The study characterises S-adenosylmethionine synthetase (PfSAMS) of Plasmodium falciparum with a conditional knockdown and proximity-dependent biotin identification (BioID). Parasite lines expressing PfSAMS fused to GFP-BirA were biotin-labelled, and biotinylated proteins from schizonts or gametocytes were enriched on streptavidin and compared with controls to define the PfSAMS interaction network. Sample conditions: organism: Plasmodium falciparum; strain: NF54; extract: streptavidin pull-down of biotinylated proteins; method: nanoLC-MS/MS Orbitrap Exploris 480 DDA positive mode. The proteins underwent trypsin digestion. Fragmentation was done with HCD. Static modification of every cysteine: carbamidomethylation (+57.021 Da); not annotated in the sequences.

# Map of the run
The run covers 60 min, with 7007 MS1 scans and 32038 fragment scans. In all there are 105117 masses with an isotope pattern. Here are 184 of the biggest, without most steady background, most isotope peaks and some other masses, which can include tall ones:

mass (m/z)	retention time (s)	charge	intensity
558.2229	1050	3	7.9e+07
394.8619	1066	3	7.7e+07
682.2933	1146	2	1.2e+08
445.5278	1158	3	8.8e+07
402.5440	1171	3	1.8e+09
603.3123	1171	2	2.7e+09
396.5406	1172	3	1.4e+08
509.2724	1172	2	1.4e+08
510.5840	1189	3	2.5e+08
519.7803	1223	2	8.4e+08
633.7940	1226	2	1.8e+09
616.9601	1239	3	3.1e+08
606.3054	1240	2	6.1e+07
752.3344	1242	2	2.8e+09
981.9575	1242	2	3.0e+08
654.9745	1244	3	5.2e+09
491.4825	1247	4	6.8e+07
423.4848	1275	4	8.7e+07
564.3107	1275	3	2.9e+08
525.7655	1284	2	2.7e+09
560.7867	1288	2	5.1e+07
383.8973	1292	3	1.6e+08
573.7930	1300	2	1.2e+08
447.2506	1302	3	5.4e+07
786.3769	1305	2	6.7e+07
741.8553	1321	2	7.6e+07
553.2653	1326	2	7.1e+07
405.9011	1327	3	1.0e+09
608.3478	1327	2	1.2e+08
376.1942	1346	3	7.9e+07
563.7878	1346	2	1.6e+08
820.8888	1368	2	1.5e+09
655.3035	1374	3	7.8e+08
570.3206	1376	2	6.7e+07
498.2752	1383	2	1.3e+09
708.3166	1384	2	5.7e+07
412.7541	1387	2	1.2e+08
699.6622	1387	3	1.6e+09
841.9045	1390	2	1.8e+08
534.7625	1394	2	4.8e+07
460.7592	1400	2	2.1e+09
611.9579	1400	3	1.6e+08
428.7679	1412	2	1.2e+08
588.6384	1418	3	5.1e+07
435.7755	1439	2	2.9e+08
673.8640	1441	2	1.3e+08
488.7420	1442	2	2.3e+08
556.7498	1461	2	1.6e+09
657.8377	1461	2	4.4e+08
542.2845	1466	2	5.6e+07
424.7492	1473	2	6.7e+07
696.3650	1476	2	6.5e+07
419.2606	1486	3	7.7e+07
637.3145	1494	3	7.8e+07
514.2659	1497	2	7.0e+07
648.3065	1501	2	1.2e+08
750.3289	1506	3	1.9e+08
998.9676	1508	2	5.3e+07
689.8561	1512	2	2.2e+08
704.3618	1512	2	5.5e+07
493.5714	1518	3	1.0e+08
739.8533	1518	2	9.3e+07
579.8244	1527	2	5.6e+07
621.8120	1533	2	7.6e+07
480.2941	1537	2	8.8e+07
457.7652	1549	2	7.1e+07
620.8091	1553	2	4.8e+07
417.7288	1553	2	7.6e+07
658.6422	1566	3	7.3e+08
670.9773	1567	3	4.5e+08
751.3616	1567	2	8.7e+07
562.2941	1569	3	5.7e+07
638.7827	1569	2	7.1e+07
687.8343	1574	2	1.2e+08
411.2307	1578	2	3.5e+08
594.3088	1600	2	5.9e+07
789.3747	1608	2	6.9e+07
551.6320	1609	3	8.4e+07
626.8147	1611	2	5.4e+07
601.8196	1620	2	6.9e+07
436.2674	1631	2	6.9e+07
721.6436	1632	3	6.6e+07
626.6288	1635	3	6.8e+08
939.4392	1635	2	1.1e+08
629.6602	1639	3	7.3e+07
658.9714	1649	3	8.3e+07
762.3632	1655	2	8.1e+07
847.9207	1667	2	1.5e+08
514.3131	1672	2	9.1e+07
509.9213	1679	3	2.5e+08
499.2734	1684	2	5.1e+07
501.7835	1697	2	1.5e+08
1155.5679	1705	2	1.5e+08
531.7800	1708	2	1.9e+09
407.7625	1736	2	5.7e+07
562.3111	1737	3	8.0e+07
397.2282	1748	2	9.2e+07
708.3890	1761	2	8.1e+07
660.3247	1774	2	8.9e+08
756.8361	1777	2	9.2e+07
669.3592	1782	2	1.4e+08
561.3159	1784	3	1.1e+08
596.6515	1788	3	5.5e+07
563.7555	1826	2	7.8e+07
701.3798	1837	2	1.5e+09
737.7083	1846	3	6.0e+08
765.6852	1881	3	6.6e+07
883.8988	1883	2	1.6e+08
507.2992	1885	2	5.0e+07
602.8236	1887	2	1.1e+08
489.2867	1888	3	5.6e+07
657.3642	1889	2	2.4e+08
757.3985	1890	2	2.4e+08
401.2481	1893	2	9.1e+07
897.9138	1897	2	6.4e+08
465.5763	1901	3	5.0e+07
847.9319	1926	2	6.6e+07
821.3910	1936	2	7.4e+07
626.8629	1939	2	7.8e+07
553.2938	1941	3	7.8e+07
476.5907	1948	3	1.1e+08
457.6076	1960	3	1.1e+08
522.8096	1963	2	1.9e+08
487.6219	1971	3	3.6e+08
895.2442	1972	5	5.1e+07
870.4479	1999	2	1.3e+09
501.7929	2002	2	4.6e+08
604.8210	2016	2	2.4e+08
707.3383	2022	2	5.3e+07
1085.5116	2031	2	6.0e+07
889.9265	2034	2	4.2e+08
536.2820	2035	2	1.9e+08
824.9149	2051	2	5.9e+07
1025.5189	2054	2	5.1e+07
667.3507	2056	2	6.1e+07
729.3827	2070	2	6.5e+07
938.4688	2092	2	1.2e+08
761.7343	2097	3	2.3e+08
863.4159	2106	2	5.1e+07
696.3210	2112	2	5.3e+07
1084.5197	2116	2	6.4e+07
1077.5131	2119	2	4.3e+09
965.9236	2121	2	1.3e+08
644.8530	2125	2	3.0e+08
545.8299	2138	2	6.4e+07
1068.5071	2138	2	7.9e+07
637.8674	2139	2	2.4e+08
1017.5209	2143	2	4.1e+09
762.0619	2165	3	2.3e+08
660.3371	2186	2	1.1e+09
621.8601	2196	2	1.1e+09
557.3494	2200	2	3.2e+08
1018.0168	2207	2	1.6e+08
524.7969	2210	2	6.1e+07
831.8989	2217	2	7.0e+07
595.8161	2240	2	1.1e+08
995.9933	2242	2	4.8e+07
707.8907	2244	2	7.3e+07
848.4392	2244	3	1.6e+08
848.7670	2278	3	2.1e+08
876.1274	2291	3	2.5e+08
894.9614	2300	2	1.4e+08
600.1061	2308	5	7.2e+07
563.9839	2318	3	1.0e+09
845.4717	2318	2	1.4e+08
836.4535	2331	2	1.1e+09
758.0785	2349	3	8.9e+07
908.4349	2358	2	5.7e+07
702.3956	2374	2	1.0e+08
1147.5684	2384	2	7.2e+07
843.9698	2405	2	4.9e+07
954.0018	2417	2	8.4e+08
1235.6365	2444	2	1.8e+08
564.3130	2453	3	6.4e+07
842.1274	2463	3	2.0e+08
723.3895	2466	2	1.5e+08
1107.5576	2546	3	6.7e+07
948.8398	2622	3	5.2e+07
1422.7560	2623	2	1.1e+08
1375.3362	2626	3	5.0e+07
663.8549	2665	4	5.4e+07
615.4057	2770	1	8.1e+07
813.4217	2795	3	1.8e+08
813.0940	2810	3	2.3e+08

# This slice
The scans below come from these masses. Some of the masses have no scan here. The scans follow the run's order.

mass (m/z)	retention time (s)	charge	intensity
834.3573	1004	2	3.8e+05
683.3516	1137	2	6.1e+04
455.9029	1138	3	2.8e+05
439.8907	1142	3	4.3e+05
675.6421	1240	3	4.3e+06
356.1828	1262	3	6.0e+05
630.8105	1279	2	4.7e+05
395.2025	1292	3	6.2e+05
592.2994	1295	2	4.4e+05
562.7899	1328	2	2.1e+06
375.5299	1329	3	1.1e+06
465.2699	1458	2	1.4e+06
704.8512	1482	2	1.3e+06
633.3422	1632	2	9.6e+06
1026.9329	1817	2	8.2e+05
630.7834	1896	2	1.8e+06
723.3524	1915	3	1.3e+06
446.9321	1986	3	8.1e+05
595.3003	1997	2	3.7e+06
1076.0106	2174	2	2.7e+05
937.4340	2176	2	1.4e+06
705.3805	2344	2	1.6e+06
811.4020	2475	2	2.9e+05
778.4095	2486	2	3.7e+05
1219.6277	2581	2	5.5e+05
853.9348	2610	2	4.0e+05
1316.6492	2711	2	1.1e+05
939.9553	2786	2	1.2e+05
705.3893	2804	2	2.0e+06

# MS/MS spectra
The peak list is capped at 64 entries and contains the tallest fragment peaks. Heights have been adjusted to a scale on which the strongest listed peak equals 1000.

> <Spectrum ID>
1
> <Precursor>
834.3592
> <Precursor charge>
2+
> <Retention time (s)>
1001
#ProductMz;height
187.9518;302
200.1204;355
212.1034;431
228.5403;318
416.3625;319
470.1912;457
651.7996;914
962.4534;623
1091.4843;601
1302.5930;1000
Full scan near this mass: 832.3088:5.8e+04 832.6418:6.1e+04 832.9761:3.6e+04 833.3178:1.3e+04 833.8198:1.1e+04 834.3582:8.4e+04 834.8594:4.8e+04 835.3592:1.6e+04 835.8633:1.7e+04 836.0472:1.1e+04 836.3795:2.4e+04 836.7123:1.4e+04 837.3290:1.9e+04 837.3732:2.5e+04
Annotation: y8 (962.45), y9 (1091.48), y11 (1302.59), y11(2+) (651.80), internal PN (212.10), internal PNEE (470.19)
Candidates, best first:
1. YSDPNEENTDENLK (60%)

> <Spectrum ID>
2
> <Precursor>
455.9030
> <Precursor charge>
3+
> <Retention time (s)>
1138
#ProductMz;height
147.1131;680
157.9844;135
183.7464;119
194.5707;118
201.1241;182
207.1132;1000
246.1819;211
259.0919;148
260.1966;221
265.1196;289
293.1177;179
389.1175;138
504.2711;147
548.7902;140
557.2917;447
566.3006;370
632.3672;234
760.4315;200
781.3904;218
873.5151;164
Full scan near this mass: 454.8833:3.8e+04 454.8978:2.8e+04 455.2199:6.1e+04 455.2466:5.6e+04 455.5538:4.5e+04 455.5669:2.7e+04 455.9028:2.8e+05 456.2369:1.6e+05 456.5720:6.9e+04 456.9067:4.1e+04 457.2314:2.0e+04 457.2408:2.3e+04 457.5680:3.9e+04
Annotation: y1 (147.11), y2 (260.20), y4 (504.27), y5 (632.37), y6 (760.43), y7 (873.52), y9(2+) (566.30), y9-18(2+) (557.29), a2 (207.11), internal YE-28 (265.12), internal YE (293.12)
Candidates, best first:
1. AYEELQKDEIK (99%)

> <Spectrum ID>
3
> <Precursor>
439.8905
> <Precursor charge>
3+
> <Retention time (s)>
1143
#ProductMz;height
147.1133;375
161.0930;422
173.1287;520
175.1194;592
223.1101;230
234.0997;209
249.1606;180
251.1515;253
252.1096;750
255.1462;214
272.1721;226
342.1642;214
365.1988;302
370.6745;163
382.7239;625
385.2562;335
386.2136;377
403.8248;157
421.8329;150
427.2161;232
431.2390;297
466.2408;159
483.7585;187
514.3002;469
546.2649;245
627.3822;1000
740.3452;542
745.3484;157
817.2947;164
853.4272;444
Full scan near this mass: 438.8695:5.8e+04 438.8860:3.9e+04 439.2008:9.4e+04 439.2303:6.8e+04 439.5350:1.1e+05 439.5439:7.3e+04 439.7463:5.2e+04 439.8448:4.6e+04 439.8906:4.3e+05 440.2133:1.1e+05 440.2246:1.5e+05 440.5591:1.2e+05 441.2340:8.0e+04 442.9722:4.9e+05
Annotation: y1 (175.12), y3 (431.24), y4 (546.26), y5(2+) (342.16), y6 (740.35), y6(2+) (370.67), y7 (853.43), y7(2+) (427.22), y8(2+) (483.76), a2 (161.09)
Candidates, best first:
1. TSYLLGHDQQR (99%)

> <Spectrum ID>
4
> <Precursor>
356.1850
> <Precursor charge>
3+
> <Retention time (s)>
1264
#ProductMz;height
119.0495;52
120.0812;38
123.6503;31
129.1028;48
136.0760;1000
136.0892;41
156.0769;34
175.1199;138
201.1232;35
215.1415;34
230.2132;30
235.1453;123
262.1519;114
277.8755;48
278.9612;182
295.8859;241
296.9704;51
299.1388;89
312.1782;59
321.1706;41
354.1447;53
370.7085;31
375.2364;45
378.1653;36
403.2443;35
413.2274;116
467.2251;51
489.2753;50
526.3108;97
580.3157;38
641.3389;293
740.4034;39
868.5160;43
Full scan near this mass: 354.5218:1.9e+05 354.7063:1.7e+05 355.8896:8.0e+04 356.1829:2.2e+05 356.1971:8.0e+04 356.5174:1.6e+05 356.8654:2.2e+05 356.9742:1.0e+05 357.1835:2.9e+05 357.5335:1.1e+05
Annotation: y1 (175.12), y2 (312.18), y3 (413.23), y4 (526.31), y5 (641.34), y5(2+) (321.17), y6 (740.40), y6(2+) (370.71), a2 (299.14), internal IT (215.14), internal YVD (378.17), internal DITH (467.23), imm. Y (136.08)
Candidates, best first:
1. YYVDITHR (99%)

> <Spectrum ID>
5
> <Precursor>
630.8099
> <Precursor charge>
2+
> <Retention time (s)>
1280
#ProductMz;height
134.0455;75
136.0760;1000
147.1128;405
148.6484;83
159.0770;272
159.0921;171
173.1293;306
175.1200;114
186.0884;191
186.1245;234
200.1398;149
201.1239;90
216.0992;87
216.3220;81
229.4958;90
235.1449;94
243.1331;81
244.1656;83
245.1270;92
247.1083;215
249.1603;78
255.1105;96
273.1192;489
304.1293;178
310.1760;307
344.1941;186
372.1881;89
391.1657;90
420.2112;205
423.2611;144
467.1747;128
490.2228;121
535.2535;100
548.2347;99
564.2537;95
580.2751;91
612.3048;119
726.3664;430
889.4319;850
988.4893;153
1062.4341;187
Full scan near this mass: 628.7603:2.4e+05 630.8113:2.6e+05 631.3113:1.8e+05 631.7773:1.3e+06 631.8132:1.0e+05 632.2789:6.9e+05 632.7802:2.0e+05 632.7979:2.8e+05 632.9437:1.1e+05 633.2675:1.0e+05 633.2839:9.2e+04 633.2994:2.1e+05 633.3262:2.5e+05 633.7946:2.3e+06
Annotation: y1 (147.11), y2 (310.18), y3 (423.26), y6 (726.37), y7 (889.43), y8 (988.49), b2 (159.08), b3 (273.12), b4 (372.19), b5 (535.25), b3-18 (255.11), a3 (245.13), a4 (344.19), internal EI (243.13), internal YSSE (467.17), imm. Y (136.08)
Candidates, best first:
1. TGNVYSSEIYK (99%)

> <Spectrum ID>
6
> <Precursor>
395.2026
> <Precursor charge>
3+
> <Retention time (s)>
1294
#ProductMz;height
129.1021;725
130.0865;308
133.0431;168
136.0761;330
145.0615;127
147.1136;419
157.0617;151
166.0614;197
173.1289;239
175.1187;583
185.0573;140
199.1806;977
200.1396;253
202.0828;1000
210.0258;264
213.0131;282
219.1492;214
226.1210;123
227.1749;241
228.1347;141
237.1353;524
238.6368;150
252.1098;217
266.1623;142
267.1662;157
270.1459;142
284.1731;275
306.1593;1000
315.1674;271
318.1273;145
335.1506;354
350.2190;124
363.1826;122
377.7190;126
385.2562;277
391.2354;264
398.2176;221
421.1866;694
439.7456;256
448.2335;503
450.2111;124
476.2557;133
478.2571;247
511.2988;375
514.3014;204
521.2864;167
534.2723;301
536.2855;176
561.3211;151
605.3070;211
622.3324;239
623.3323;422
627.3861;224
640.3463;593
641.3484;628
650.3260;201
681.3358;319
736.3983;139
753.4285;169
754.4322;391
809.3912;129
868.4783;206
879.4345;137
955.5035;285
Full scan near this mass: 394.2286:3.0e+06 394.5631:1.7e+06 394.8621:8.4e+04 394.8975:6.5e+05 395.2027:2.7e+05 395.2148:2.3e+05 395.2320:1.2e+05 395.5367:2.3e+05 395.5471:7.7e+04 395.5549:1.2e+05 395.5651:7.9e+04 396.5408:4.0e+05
Annotation: y1 (175.12), y2 (306.16), y3 (421.19), y4 (534.27), b2 (237.14), b3 (350.22), b5 (521.29), b6 (650.33), a6 (622.33)
Candidates, best first:
1. VHINGEIDMR (99%)
Likely co-fragmented peptide: IISNIELNHK (3+), giving y1 (147.11), b2 (227.17), y2 (284.17), y3 (398.22), y4 (511.30), y5 (640.35), y6 (753.43)

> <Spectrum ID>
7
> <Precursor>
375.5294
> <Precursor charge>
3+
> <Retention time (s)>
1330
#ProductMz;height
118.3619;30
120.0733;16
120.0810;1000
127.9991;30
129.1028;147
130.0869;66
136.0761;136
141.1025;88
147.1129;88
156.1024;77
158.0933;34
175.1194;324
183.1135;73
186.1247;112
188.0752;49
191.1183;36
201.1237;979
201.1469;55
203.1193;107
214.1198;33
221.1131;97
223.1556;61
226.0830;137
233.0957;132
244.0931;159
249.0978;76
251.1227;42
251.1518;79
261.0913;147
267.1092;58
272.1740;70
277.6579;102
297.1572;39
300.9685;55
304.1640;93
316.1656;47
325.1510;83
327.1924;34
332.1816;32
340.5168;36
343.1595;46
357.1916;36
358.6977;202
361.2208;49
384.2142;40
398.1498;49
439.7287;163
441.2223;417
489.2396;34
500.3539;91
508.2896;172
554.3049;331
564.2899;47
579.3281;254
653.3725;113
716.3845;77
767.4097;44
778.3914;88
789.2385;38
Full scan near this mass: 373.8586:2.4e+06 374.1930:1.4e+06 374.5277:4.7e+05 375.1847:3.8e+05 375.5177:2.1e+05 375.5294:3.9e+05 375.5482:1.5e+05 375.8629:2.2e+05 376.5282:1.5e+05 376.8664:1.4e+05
Annotation: y1 (175.12), y2 (304.16), y3 (441.22), y3(2+) (221.11), y4 (554.30), y4(2+) (277.66), y5 (653.37), y5(2+) (327.19), y6 (767.41), y6(2+) (384.21), y1-17 (158.09), y7-18(2+) (439.73), a2 (201.12), internal ENV-18 (325.15), internal ENV (343.16)
Candidates, best first:
1. DIENVIHER (99%)
Likely co-fragmented peptide: FMEHAFVSR (3+), giving y3 (361.22), y4 (508.29), y5 (579.33), y6 (716.38)

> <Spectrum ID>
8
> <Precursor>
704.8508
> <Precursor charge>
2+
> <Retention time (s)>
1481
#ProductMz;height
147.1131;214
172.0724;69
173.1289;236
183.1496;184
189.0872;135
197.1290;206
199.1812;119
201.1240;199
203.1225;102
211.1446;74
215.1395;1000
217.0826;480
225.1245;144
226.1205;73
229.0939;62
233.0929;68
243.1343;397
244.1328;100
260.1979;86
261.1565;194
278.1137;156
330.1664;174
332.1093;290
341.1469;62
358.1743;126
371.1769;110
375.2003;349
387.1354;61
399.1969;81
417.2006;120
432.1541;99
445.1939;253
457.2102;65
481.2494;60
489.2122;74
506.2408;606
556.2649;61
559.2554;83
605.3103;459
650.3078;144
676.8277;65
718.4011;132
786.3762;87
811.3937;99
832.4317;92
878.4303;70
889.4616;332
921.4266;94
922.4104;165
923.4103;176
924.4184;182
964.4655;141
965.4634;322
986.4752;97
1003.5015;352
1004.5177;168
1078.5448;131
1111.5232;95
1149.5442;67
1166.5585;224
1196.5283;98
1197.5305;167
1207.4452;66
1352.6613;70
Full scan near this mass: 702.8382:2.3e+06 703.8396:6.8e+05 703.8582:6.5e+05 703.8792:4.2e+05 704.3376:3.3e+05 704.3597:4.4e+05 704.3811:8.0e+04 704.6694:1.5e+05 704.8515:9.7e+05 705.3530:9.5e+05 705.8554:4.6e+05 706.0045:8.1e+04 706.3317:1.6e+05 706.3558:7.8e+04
Annotation: y1 (147.11), y2 (261.16), y3 (375.20), y4 (506.24), y5 (605.31), y6 (718.40), y7 (832.43), y8 (889.46), y9 (1003.50), y10 (1166.56), b2 (243.13), y2-17 (244.13), y3-17 (358.17), y4-17 (489.21), y9-17 (986.48), y10-17 (1149.54), b2-18 (225.12), b5-18 (559.26), b7-18 (786.38), a2 (215.14), internal NG (172.07), internal NN (229.09), internal YN (278.11), internal NGNI (399.20)
Candidates, best first:
1. ELYNGNIVMNNK (99%)

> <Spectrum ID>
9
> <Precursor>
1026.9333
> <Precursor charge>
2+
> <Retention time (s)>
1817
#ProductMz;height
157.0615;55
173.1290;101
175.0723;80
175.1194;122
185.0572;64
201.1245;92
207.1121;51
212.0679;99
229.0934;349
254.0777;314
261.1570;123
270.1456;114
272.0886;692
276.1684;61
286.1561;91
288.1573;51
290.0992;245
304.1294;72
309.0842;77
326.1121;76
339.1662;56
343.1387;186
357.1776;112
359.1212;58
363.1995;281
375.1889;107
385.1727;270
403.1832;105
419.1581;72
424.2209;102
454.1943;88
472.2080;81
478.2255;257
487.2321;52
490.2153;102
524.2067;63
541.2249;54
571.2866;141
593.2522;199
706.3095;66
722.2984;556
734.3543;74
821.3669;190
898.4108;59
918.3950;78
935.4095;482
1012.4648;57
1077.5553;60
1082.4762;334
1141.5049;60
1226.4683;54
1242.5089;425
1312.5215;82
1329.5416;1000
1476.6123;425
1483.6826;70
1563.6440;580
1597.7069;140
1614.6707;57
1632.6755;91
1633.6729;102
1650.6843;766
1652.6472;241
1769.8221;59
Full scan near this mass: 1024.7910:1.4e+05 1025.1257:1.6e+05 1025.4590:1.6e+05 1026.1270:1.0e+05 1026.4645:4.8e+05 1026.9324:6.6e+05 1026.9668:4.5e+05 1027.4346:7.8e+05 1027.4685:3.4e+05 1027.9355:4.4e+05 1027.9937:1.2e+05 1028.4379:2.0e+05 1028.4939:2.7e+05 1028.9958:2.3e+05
Annotation: y1 (175.12), y2 (276.17), y3 (363.20), y4 (478.23), y5 (593.25), y6 (722.30), y7 (821.37), y8 (935.41), y9 (1082.48), y10 (1242.51), y11 (1329.54), y12 (1476.61), y13 (1563.64), y14 (1650.68), b3 (290.10), b4 (403.18), b5 (490.22), y11-17 (1312.52), y14-18 (1632.68), b2-18 (185.06), b3-18 (272.09), b4-18 (385.17), b5-18 (472.21), b7-18 (706.31), a2 (175.07), a4 (375.19), internal SI-28 (173.13), internal SI (201.12), internal SSI-18 (270.15), internal SSI (288.16), y14-18 13C (1633.67)
Candidates, best first:
1. DSSISSFSCFNVEDDSTR (99%)
Likely co-fragmented peptide: NNNINNDLENYYFYNK (2+), giving b2 (229.09), y2 (261.16), b3 (343.14), y3 (424.22), y4 (571.29), y5 (734.35)

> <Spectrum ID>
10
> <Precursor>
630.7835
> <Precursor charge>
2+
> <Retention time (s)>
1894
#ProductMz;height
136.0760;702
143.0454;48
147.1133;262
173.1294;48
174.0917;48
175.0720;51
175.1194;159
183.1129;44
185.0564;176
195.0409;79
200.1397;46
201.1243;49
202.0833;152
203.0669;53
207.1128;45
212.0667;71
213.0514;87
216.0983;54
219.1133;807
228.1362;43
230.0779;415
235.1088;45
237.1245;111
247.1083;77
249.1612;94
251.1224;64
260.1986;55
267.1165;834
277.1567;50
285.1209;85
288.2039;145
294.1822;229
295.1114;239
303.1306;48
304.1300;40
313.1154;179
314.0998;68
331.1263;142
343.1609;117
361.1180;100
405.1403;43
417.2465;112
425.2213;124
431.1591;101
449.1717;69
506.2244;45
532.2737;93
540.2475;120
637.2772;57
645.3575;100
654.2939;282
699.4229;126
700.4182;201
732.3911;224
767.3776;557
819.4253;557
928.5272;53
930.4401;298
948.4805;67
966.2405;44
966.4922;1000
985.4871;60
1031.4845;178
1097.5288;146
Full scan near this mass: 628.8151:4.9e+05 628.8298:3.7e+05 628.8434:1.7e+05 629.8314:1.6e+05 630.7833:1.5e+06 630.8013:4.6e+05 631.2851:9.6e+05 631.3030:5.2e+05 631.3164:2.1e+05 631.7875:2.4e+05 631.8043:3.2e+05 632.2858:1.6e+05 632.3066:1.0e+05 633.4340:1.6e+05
Annotation: y1 (147.11), y2 (294.18), y3 (425.22), y4 (540.25), y5 (654.29), y6 (767.38), y7 (930.44), y8 (1031.48), b2 (230.08), b3 (331.13), y2-17 (277.16), b2-18 (212.07), b2-17 (213.05), b3-18 (313.12), b3-17 (314.10), a2 (202.08), a3 (303.13), internal LND (343.16), internal NDM (361.12), internal YLND (506.22), imm. Y (136.08)
Candidates, best first:
1. DNTYLNDMFK (99%)
Likely co-fragmented peptide: YMFSSIDEIR (2+), giving y1 (175.12), y2 (288.20), b2 (295.11), y3 (417.25), y4 (532.27), y5 (645.36), y6 (732.39), y7 (819.43), y8 (966.49), y9 (1097.53)

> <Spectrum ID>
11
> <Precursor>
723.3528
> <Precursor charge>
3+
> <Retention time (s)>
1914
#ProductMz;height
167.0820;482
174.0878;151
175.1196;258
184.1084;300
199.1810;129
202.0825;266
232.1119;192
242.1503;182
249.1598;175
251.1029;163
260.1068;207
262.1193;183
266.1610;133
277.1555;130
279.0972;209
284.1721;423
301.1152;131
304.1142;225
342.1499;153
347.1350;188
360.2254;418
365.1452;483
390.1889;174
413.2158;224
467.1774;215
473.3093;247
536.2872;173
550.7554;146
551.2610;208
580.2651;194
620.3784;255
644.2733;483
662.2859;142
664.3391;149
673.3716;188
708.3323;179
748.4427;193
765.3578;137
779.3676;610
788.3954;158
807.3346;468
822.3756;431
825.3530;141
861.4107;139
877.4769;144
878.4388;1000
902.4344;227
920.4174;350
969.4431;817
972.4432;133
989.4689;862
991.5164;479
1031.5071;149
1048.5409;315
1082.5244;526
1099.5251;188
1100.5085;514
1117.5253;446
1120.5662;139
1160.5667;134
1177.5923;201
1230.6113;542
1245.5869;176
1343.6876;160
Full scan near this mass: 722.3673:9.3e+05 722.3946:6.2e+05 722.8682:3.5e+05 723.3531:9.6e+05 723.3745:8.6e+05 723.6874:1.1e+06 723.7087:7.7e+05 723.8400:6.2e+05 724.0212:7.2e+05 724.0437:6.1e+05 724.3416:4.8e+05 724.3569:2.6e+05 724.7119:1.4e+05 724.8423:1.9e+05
Annotation: y2 (284.17), y3 (413.22), y5 (673.37), y6 (788.40), y7 (902.43), y8 (989.47), y9 (1117.53), y10 (1230.61), y11 (1343.69), b2 (260.11), b6 (662.29), b7 (825.35), y2-18 (266.16), y8-17 (972.44), y9-18 (1099.53), y9-17 (1100.51), y9-17(2+) (550.76), b3-17 (342.15), b6-18 (644.27), b7-18 (807.33), b8-18 (920.42), a2 (232.11), internal STD (304.11), internal STDY (467.18)
Candidates, best first:
1. QMVSTDYIIQSNDFIEHK (99%)

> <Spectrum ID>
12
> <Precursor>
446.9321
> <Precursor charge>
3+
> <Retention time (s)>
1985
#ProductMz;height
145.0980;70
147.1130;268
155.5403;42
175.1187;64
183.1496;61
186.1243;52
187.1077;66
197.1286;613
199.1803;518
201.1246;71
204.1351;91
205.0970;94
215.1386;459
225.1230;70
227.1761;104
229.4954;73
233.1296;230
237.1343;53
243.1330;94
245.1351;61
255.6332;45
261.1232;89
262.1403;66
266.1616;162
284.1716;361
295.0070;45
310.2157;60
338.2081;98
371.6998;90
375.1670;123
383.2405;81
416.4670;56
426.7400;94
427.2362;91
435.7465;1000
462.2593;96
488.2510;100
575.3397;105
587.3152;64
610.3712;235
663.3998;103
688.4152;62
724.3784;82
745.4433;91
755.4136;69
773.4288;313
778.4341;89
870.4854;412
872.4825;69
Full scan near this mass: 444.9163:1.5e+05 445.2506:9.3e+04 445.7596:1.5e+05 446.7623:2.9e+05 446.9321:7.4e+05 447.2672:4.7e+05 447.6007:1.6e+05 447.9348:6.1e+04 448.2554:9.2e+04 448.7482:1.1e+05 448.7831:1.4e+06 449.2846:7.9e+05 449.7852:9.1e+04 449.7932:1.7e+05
Annotation: y1 (147.11), y2 (284.17), y3 (383.24), y5 (610.37), y6 (773.43), y7 (870.49), y7(2+) (435.75), b2 (243.13), y2-18 (266.16), y7-17(2+) (427.24), b2-18 (225.12), b3-18 (338.21), a2 (215.14), internal II-28 (199.18), internal II (227.18), internal PY-28 (233.13), internal VH (237.13), internal PY (261.12), internal PYN (375.17), internal LPYN (488.25), internal PYNLV (587.32), internal PYNLVH (724.38)
Candidates, best first:
1. EIILPYNLVHK (99%)

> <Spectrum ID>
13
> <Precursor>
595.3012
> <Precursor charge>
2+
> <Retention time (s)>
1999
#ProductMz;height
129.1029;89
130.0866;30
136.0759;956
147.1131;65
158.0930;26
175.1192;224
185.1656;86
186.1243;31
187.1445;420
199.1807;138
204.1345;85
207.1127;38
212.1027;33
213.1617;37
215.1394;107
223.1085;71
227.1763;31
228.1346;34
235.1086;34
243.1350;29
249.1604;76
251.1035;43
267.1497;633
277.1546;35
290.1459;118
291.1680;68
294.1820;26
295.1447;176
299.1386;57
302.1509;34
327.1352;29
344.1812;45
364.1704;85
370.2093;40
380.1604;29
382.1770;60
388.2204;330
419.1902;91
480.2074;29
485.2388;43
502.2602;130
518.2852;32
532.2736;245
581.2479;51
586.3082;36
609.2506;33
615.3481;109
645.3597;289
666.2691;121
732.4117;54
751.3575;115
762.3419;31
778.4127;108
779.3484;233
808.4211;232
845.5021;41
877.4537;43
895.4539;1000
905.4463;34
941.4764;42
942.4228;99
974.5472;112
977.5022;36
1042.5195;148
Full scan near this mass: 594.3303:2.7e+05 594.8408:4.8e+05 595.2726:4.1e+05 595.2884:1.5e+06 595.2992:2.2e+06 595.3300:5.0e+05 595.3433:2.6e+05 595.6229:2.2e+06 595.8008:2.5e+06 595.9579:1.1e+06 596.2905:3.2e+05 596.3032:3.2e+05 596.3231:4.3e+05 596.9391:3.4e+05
Annotation: y1 (175.12), y2 (290.15), y3 (419.19), y4 (532.27), y5 (645.36), y6 (808.42), y7 (895.45), y8 (1042.52), b2 (295.14), b3 (382.18), y1-17 (158.09), b3-18 (364.17), a2 (267.15), internal LI-28 (199.18), internal FS-28 (207.11), internal SY-28 (223.11), internal LI (227.18), internal FS (235.11), internal IE (243.14), internal YL-28 (249.16), internal SY (251.10), internal YL (277.15), imm. Y (136.08)
Candidates, best first:
1. FFSYLIEDR (99%)
Likely co-fragmented peptide: TIELTLEIEK (2+), giving y1 (147.11), b2 (215.14), b3 (344.18), y4 (518.29), y6 (732.41), y7 (845.50), y8 (974.55)

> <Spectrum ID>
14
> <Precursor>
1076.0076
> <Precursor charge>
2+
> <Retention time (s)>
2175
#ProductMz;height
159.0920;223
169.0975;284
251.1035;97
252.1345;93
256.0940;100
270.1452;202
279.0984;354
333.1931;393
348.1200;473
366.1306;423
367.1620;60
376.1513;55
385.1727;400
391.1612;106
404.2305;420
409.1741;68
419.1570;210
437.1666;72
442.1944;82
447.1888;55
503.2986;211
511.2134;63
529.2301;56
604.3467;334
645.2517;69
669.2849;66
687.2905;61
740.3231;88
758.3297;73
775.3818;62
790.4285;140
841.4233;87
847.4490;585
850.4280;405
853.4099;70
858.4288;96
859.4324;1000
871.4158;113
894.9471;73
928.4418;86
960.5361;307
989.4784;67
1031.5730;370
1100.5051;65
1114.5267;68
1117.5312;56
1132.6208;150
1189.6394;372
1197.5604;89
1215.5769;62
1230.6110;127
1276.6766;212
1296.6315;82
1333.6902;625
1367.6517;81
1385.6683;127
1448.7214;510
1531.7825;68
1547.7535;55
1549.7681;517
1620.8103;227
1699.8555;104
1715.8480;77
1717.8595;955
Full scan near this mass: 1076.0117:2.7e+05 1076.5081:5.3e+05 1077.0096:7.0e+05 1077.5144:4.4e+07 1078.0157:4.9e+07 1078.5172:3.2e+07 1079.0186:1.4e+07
Against scan 11, this peptide measures about 17.04 Da lighter. Recurring here: scan 11's y8, y9 and y10. Shifted by that mass: scan 11's b6 to 645.25.
Annotation: y8 (989.48), y9 (1117.53), y10 (1230.61), b6 (645.25), y9-17 (1100.51), y14-17(2+) (853.41)
Candidates, best first:
1. (-17.03)-QMVSTDYIIQSNDFIEHK (60%)

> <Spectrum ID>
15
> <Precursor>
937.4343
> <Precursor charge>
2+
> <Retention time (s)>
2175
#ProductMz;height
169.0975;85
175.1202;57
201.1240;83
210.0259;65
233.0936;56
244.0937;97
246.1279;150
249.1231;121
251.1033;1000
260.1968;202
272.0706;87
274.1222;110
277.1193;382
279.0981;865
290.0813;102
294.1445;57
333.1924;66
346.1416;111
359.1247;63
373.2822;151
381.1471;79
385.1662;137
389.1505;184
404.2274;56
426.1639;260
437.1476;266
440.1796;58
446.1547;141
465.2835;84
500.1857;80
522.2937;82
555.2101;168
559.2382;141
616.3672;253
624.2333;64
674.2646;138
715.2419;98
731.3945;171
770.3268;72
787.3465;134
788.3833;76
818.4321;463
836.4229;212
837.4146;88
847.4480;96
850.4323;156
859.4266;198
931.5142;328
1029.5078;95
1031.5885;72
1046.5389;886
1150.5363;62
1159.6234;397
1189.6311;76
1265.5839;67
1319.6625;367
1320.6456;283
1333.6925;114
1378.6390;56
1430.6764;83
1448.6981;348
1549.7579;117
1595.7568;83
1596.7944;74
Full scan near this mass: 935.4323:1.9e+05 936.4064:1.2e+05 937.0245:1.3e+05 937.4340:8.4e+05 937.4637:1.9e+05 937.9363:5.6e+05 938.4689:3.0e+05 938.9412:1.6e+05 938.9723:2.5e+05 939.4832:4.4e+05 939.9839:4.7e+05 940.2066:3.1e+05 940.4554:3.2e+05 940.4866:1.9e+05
Annotation: y2 (260.20), y3 (373.28), y5 (616.37), y6 (731.39), y7 (818.43), y8 (931.51), y9 (1046.54), y10 (1159.62), y11 (1319.66), y12 (1448.70), y13 (1595.76), b2 (279.10), b3 (426.16), b4 (555.21), b5 (715.24), y9-17 (1029.51), y12-18 (1430.68), a2 (251.10), internal LS (201.12), internal NE (244.09), internal CI-28 (246.13), internal FE-28 (249.12), internal EC-18 (272.07), internal CI (274.12), internal FE (277.12), internal EC (290.08), internal CID (389.15), internal FEC (437.15), internal YFE (440.18), internal SDNE (446.15)
Candidates, best first:
1. DYFECIDLSDNEIIK (99%)

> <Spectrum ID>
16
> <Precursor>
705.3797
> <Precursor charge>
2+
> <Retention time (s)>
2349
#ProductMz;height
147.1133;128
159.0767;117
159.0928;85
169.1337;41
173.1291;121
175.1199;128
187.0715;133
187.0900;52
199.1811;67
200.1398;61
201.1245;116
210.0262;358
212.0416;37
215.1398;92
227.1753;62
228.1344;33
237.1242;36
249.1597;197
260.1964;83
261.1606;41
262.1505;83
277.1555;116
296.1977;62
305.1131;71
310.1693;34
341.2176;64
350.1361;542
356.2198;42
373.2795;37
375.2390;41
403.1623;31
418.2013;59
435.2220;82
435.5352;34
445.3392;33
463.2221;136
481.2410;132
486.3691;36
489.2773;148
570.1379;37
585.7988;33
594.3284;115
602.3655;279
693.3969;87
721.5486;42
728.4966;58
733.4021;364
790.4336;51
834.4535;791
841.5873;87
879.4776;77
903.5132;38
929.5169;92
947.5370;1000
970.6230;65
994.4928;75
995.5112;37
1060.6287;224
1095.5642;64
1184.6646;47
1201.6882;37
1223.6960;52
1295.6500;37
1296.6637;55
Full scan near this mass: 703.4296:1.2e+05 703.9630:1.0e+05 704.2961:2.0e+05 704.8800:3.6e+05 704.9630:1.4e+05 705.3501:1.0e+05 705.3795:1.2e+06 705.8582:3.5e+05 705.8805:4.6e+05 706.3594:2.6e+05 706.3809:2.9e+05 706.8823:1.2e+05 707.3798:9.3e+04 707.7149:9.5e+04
Annotation: y1 (175.12), y2 (262.15), y3 (375.24), y4 (489.28), y5 (602.37), y6 (733.40), y7 (834.45), y8 (947.54), y9 (1060.63), y10 (1223.70), b2 (187.07), b3 (350.14), b4 (463.22), y8-18 (929.52), a2 (159.08), internal IS-28 (173.13), internal IL-28 (199.18), internal LN-28 (200.14), internal IS (201.12), internal LT (215.14), internal IL (227.18), internal LN (228.13), internal YI-28 (249.16), internal YI (277.16), internal LNI (341.22)
Candidates, best first:
1. GEYILTMLNISR (99%)

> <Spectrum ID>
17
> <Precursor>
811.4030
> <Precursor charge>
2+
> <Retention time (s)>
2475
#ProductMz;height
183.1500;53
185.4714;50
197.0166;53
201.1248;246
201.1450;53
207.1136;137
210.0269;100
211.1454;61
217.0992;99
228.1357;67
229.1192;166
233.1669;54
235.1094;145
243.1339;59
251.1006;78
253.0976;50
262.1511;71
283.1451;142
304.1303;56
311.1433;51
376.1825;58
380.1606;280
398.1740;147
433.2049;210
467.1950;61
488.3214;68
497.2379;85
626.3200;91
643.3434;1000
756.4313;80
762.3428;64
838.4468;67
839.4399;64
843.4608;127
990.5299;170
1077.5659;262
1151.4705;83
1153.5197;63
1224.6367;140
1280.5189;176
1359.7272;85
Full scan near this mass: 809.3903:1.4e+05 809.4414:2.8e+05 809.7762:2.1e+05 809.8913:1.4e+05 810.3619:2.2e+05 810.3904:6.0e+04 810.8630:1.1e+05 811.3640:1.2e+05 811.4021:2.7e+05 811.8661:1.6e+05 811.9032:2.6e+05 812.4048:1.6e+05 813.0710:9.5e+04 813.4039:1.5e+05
Annotation: y3 (376.18), y4 (433.20), y6 (643.34), y7 (756.43), y8 (843.46), y9 (990.53), y10 (1077.57), y11 (1224.64), b2 (235.11), b3 (398.17), y6-17 (626.32), b2-18 (217.10), b3-18 (380.16), a2 (207.11), internal IP-28 (183.15), internal SI (201.12), internal IP (211.15), internal YF-28 (283.15), internal YF (311.14), internal PIGND (497.24)
Candidates, best first:
1. FSYFSFSIPIGNDK (99%)

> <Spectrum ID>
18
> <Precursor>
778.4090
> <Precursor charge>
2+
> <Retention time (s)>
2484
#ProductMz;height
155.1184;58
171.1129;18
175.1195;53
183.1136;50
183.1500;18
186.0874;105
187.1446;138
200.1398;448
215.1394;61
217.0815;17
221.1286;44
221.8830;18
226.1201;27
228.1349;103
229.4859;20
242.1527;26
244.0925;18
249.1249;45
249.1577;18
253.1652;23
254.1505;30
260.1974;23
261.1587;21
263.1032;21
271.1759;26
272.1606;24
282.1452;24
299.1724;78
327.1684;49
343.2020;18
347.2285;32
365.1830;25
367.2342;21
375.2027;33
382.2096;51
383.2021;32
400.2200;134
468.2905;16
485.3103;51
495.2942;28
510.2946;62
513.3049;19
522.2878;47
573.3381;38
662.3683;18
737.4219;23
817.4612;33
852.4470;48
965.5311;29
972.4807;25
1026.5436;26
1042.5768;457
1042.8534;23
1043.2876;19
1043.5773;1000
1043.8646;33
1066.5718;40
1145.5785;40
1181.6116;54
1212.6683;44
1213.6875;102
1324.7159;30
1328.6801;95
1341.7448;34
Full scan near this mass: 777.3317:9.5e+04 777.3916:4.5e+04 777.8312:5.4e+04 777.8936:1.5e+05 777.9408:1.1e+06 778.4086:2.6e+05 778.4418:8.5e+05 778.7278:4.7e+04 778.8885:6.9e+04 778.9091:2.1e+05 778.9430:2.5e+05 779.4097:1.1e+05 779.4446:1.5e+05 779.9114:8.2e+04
Annotation: y2 (260.20), y3 (347.23), y4 (510.29), y6 (737.42), y7 (852.45), y8 (965.53), y9 (1066.57), y10 (1181.61), y11 (1328.68), b2 (228.13), b3 (375.20), a2 (200.14)
Candidates, best first:
1. NIFDTLDNIYSIK (99%)

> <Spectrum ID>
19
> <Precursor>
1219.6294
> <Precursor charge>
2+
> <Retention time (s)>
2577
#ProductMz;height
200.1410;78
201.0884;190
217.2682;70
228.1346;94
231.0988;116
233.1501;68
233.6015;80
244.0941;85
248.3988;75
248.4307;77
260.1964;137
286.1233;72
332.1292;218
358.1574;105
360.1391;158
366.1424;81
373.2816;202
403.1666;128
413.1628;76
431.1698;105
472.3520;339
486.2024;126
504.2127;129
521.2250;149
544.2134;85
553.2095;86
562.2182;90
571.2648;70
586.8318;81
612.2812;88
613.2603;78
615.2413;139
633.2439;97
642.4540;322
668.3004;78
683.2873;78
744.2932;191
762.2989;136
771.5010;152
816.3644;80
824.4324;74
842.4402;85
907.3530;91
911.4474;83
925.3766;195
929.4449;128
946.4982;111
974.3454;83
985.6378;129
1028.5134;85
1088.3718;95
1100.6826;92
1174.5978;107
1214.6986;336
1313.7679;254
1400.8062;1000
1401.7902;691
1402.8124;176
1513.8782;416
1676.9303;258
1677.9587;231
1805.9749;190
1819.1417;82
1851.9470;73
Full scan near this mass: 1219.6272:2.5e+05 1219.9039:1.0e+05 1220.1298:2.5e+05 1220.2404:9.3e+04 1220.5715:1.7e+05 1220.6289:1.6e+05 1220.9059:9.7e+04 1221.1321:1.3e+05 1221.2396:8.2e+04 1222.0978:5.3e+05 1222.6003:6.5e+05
Annotation: y2 (260.20), y3 (373.28), y4 (472.35), y6 (642.45), y7 (771.50), y9 (985.64), y11 (1214.70), y12 (1313.77), y13 (1400.81), y14 (1513.88), y15 (1676.93), y16 (1805.97), b2 (201.09), b3 (332.13), b4 (403.17), b5 (504.21), b6 (633.24), b7 (762.30), b8 (925.38), b5-18 (486.20), b6-18 (615.24), b7-18 (744.29), b8-18 (907.35), internal TE (231.10), internal TEE (360.14)
Candidates, best first:
1. AEMATEEYISVNDTLEGIVILK (99%)

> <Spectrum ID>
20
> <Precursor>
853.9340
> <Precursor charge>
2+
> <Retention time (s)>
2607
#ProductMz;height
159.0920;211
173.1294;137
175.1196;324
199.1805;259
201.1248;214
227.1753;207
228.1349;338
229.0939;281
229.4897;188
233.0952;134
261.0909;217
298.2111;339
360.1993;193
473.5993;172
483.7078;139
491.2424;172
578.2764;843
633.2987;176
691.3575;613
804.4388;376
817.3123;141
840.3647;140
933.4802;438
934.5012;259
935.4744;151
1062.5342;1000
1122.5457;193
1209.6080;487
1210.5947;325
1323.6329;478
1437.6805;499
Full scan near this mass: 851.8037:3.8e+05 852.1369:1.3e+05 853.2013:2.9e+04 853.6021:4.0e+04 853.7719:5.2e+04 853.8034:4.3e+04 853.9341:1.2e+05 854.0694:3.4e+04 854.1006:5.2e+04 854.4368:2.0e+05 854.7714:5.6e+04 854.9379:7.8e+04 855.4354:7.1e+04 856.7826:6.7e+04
Annotation: y1 (175.12), y3 (360.20), y4 (491.24), y5 (578.28), y6 (691.36), y7 (804.44), y8 (933.48), y9 (1062.53), y10 (1209.61), y11 (1323.63), y12 (1437.68), internal LS-28 (173.13), internal IL-28 (199.18), internal LS (201.12), internal IL (227.18), internal IN (228.13), internal NN (229.09)
Candidates, best first:
1. GVINNFEEILSMANR (99%)

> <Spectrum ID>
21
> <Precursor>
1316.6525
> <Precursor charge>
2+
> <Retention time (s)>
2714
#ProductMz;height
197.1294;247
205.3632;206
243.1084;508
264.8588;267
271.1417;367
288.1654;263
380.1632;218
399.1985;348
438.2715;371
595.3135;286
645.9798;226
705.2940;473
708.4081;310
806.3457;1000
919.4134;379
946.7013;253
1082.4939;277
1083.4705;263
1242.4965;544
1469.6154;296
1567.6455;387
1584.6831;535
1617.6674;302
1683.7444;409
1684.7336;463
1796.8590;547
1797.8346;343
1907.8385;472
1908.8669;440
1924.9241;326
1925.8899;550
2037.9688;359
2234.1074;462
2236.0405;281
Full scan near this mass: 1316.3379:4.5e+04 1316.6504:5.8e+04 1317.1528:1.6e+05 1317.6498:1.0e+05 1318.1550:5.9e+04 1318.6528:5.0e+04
Annotation: none made
Candidates, best first: none found

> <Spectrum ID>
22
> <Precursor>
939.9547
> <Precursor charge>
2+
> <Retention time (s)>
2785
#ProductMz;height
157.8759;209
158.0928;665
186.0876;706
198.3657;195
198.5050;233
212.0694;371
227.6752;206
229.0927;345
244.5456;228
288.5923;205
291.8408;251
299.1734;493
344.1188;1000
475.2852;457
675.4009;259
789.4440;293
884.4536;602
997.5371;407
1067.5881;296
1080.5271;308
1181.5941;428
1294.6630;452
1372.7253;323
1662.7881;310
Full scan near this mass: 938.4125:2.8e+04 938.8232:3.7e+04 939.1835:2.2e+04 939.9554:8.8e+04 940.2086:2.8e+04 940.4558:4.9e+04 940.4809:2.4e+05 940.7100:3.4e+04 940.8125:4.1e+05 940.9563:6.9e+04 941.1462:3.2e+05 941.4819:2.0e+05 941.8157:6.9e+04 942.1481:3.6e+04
Annotation: y7 (884.45), y8 (997.54), y11 (1372.73), b2 (229.09), b3 (344.12), b2-17 (212.07)
Candidates, best first:
1. NNDYFDIISLNEFFK (90%)
Likely co-fragmented peptide: NAIETQDEHIINFLNFMNSINLTK (3+), giving b2 (186.09), b3 (299.17), y4 (475.29), y6 (675.40), y7 (789.44), y10 (1181.59)

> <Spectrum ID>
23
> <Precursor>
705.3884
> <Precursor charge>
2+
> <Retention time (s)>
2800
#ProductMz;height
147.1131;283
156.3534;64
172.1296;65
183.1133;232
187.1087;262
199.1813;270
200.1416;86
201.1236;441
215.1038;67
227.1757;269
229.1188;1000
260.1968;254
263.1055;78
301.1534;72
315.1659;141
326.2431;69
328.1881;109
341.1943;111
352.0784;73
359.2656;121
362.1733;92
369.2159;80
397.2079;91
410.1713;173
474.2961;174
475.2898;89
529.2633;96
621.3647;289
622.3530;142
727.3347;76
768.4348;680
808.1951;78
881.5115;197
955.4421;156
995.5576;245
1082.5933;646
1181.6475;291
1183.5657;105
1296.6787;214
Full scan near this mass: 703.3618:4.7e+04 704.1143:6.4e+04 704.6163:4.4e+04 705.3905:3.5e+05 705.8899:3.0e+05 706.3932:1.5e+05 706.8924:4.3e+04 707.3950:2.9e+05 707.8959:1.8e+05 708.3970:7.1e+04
Annotation: y1 (147.11), y2 (260.20), y3 (359.27), y4 (474.30), y5 (621.36), y6 (768.43), y7 (881.51), y8 (995.56), y9 (1082.59), y10 (1181.65), y11 (1296.68), b2 (229.12), b3 (328.19), b5 (529.26), b4-18 (397.21), a2 (201.12), internal VS (187.11), internal DV (215.10), internal FD (263.11), internal VSN (301.15), internal SNL (315.17), internal FDV (362.17), internal FFD (410.17)
Candidates, best first:
1. IDVSNLFFDVLK (99%)

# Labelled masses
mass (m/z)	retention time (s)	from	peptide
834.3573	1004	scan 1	YSDPNEENTDENLK (uncertain)
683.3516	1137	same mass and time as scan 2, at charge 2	AYEELQKDEIK
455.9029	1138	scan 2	AYEELQKDEIK
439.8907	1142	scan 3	TSYLLGHDQQR
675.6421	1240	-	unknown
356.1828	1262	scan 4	YYVDITHR
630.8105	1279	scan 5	TGNVYSSEIYK
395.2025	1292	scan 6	VHINGEIDMR
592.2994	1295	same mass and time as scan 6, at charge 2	VHINGEIDMR
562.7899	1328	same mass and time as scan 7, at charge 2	DIENVIHER
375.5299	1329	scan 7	DIENVIHER
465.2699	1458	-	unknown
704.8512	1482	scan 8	ELYNGNIVMNNK
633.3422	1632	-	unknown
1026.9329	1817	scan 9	DSSISSFSCFNVEDDSTR
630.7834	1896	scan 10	DNTYLNDMFK
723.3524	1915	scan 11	QMVSTDYIIQSNDFIEHK
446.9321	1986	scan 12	EIILPYNLVHK
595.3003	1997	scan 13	FFSYLIEDR
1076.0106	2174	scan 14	(-17.03)-QMVSTDYIIQSNDFIEHK (uncertain)
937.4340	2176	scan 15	DYFECIDLSDNEIIK
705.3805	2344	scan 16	GEYILTMLNISR
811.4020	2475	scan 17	FSYFSFSIPIGNDK
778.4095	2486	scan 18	NIFDTLDNIYSIK
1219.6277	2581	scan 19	AEMATEEYISVNDTLEGIVILK
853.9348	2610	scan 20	GVINNFEEILSMANR
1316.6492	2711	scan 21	unknown
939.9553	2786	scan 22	NNDYFDIISLNEFFK
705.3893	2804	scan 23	IDVSNLFFDVLK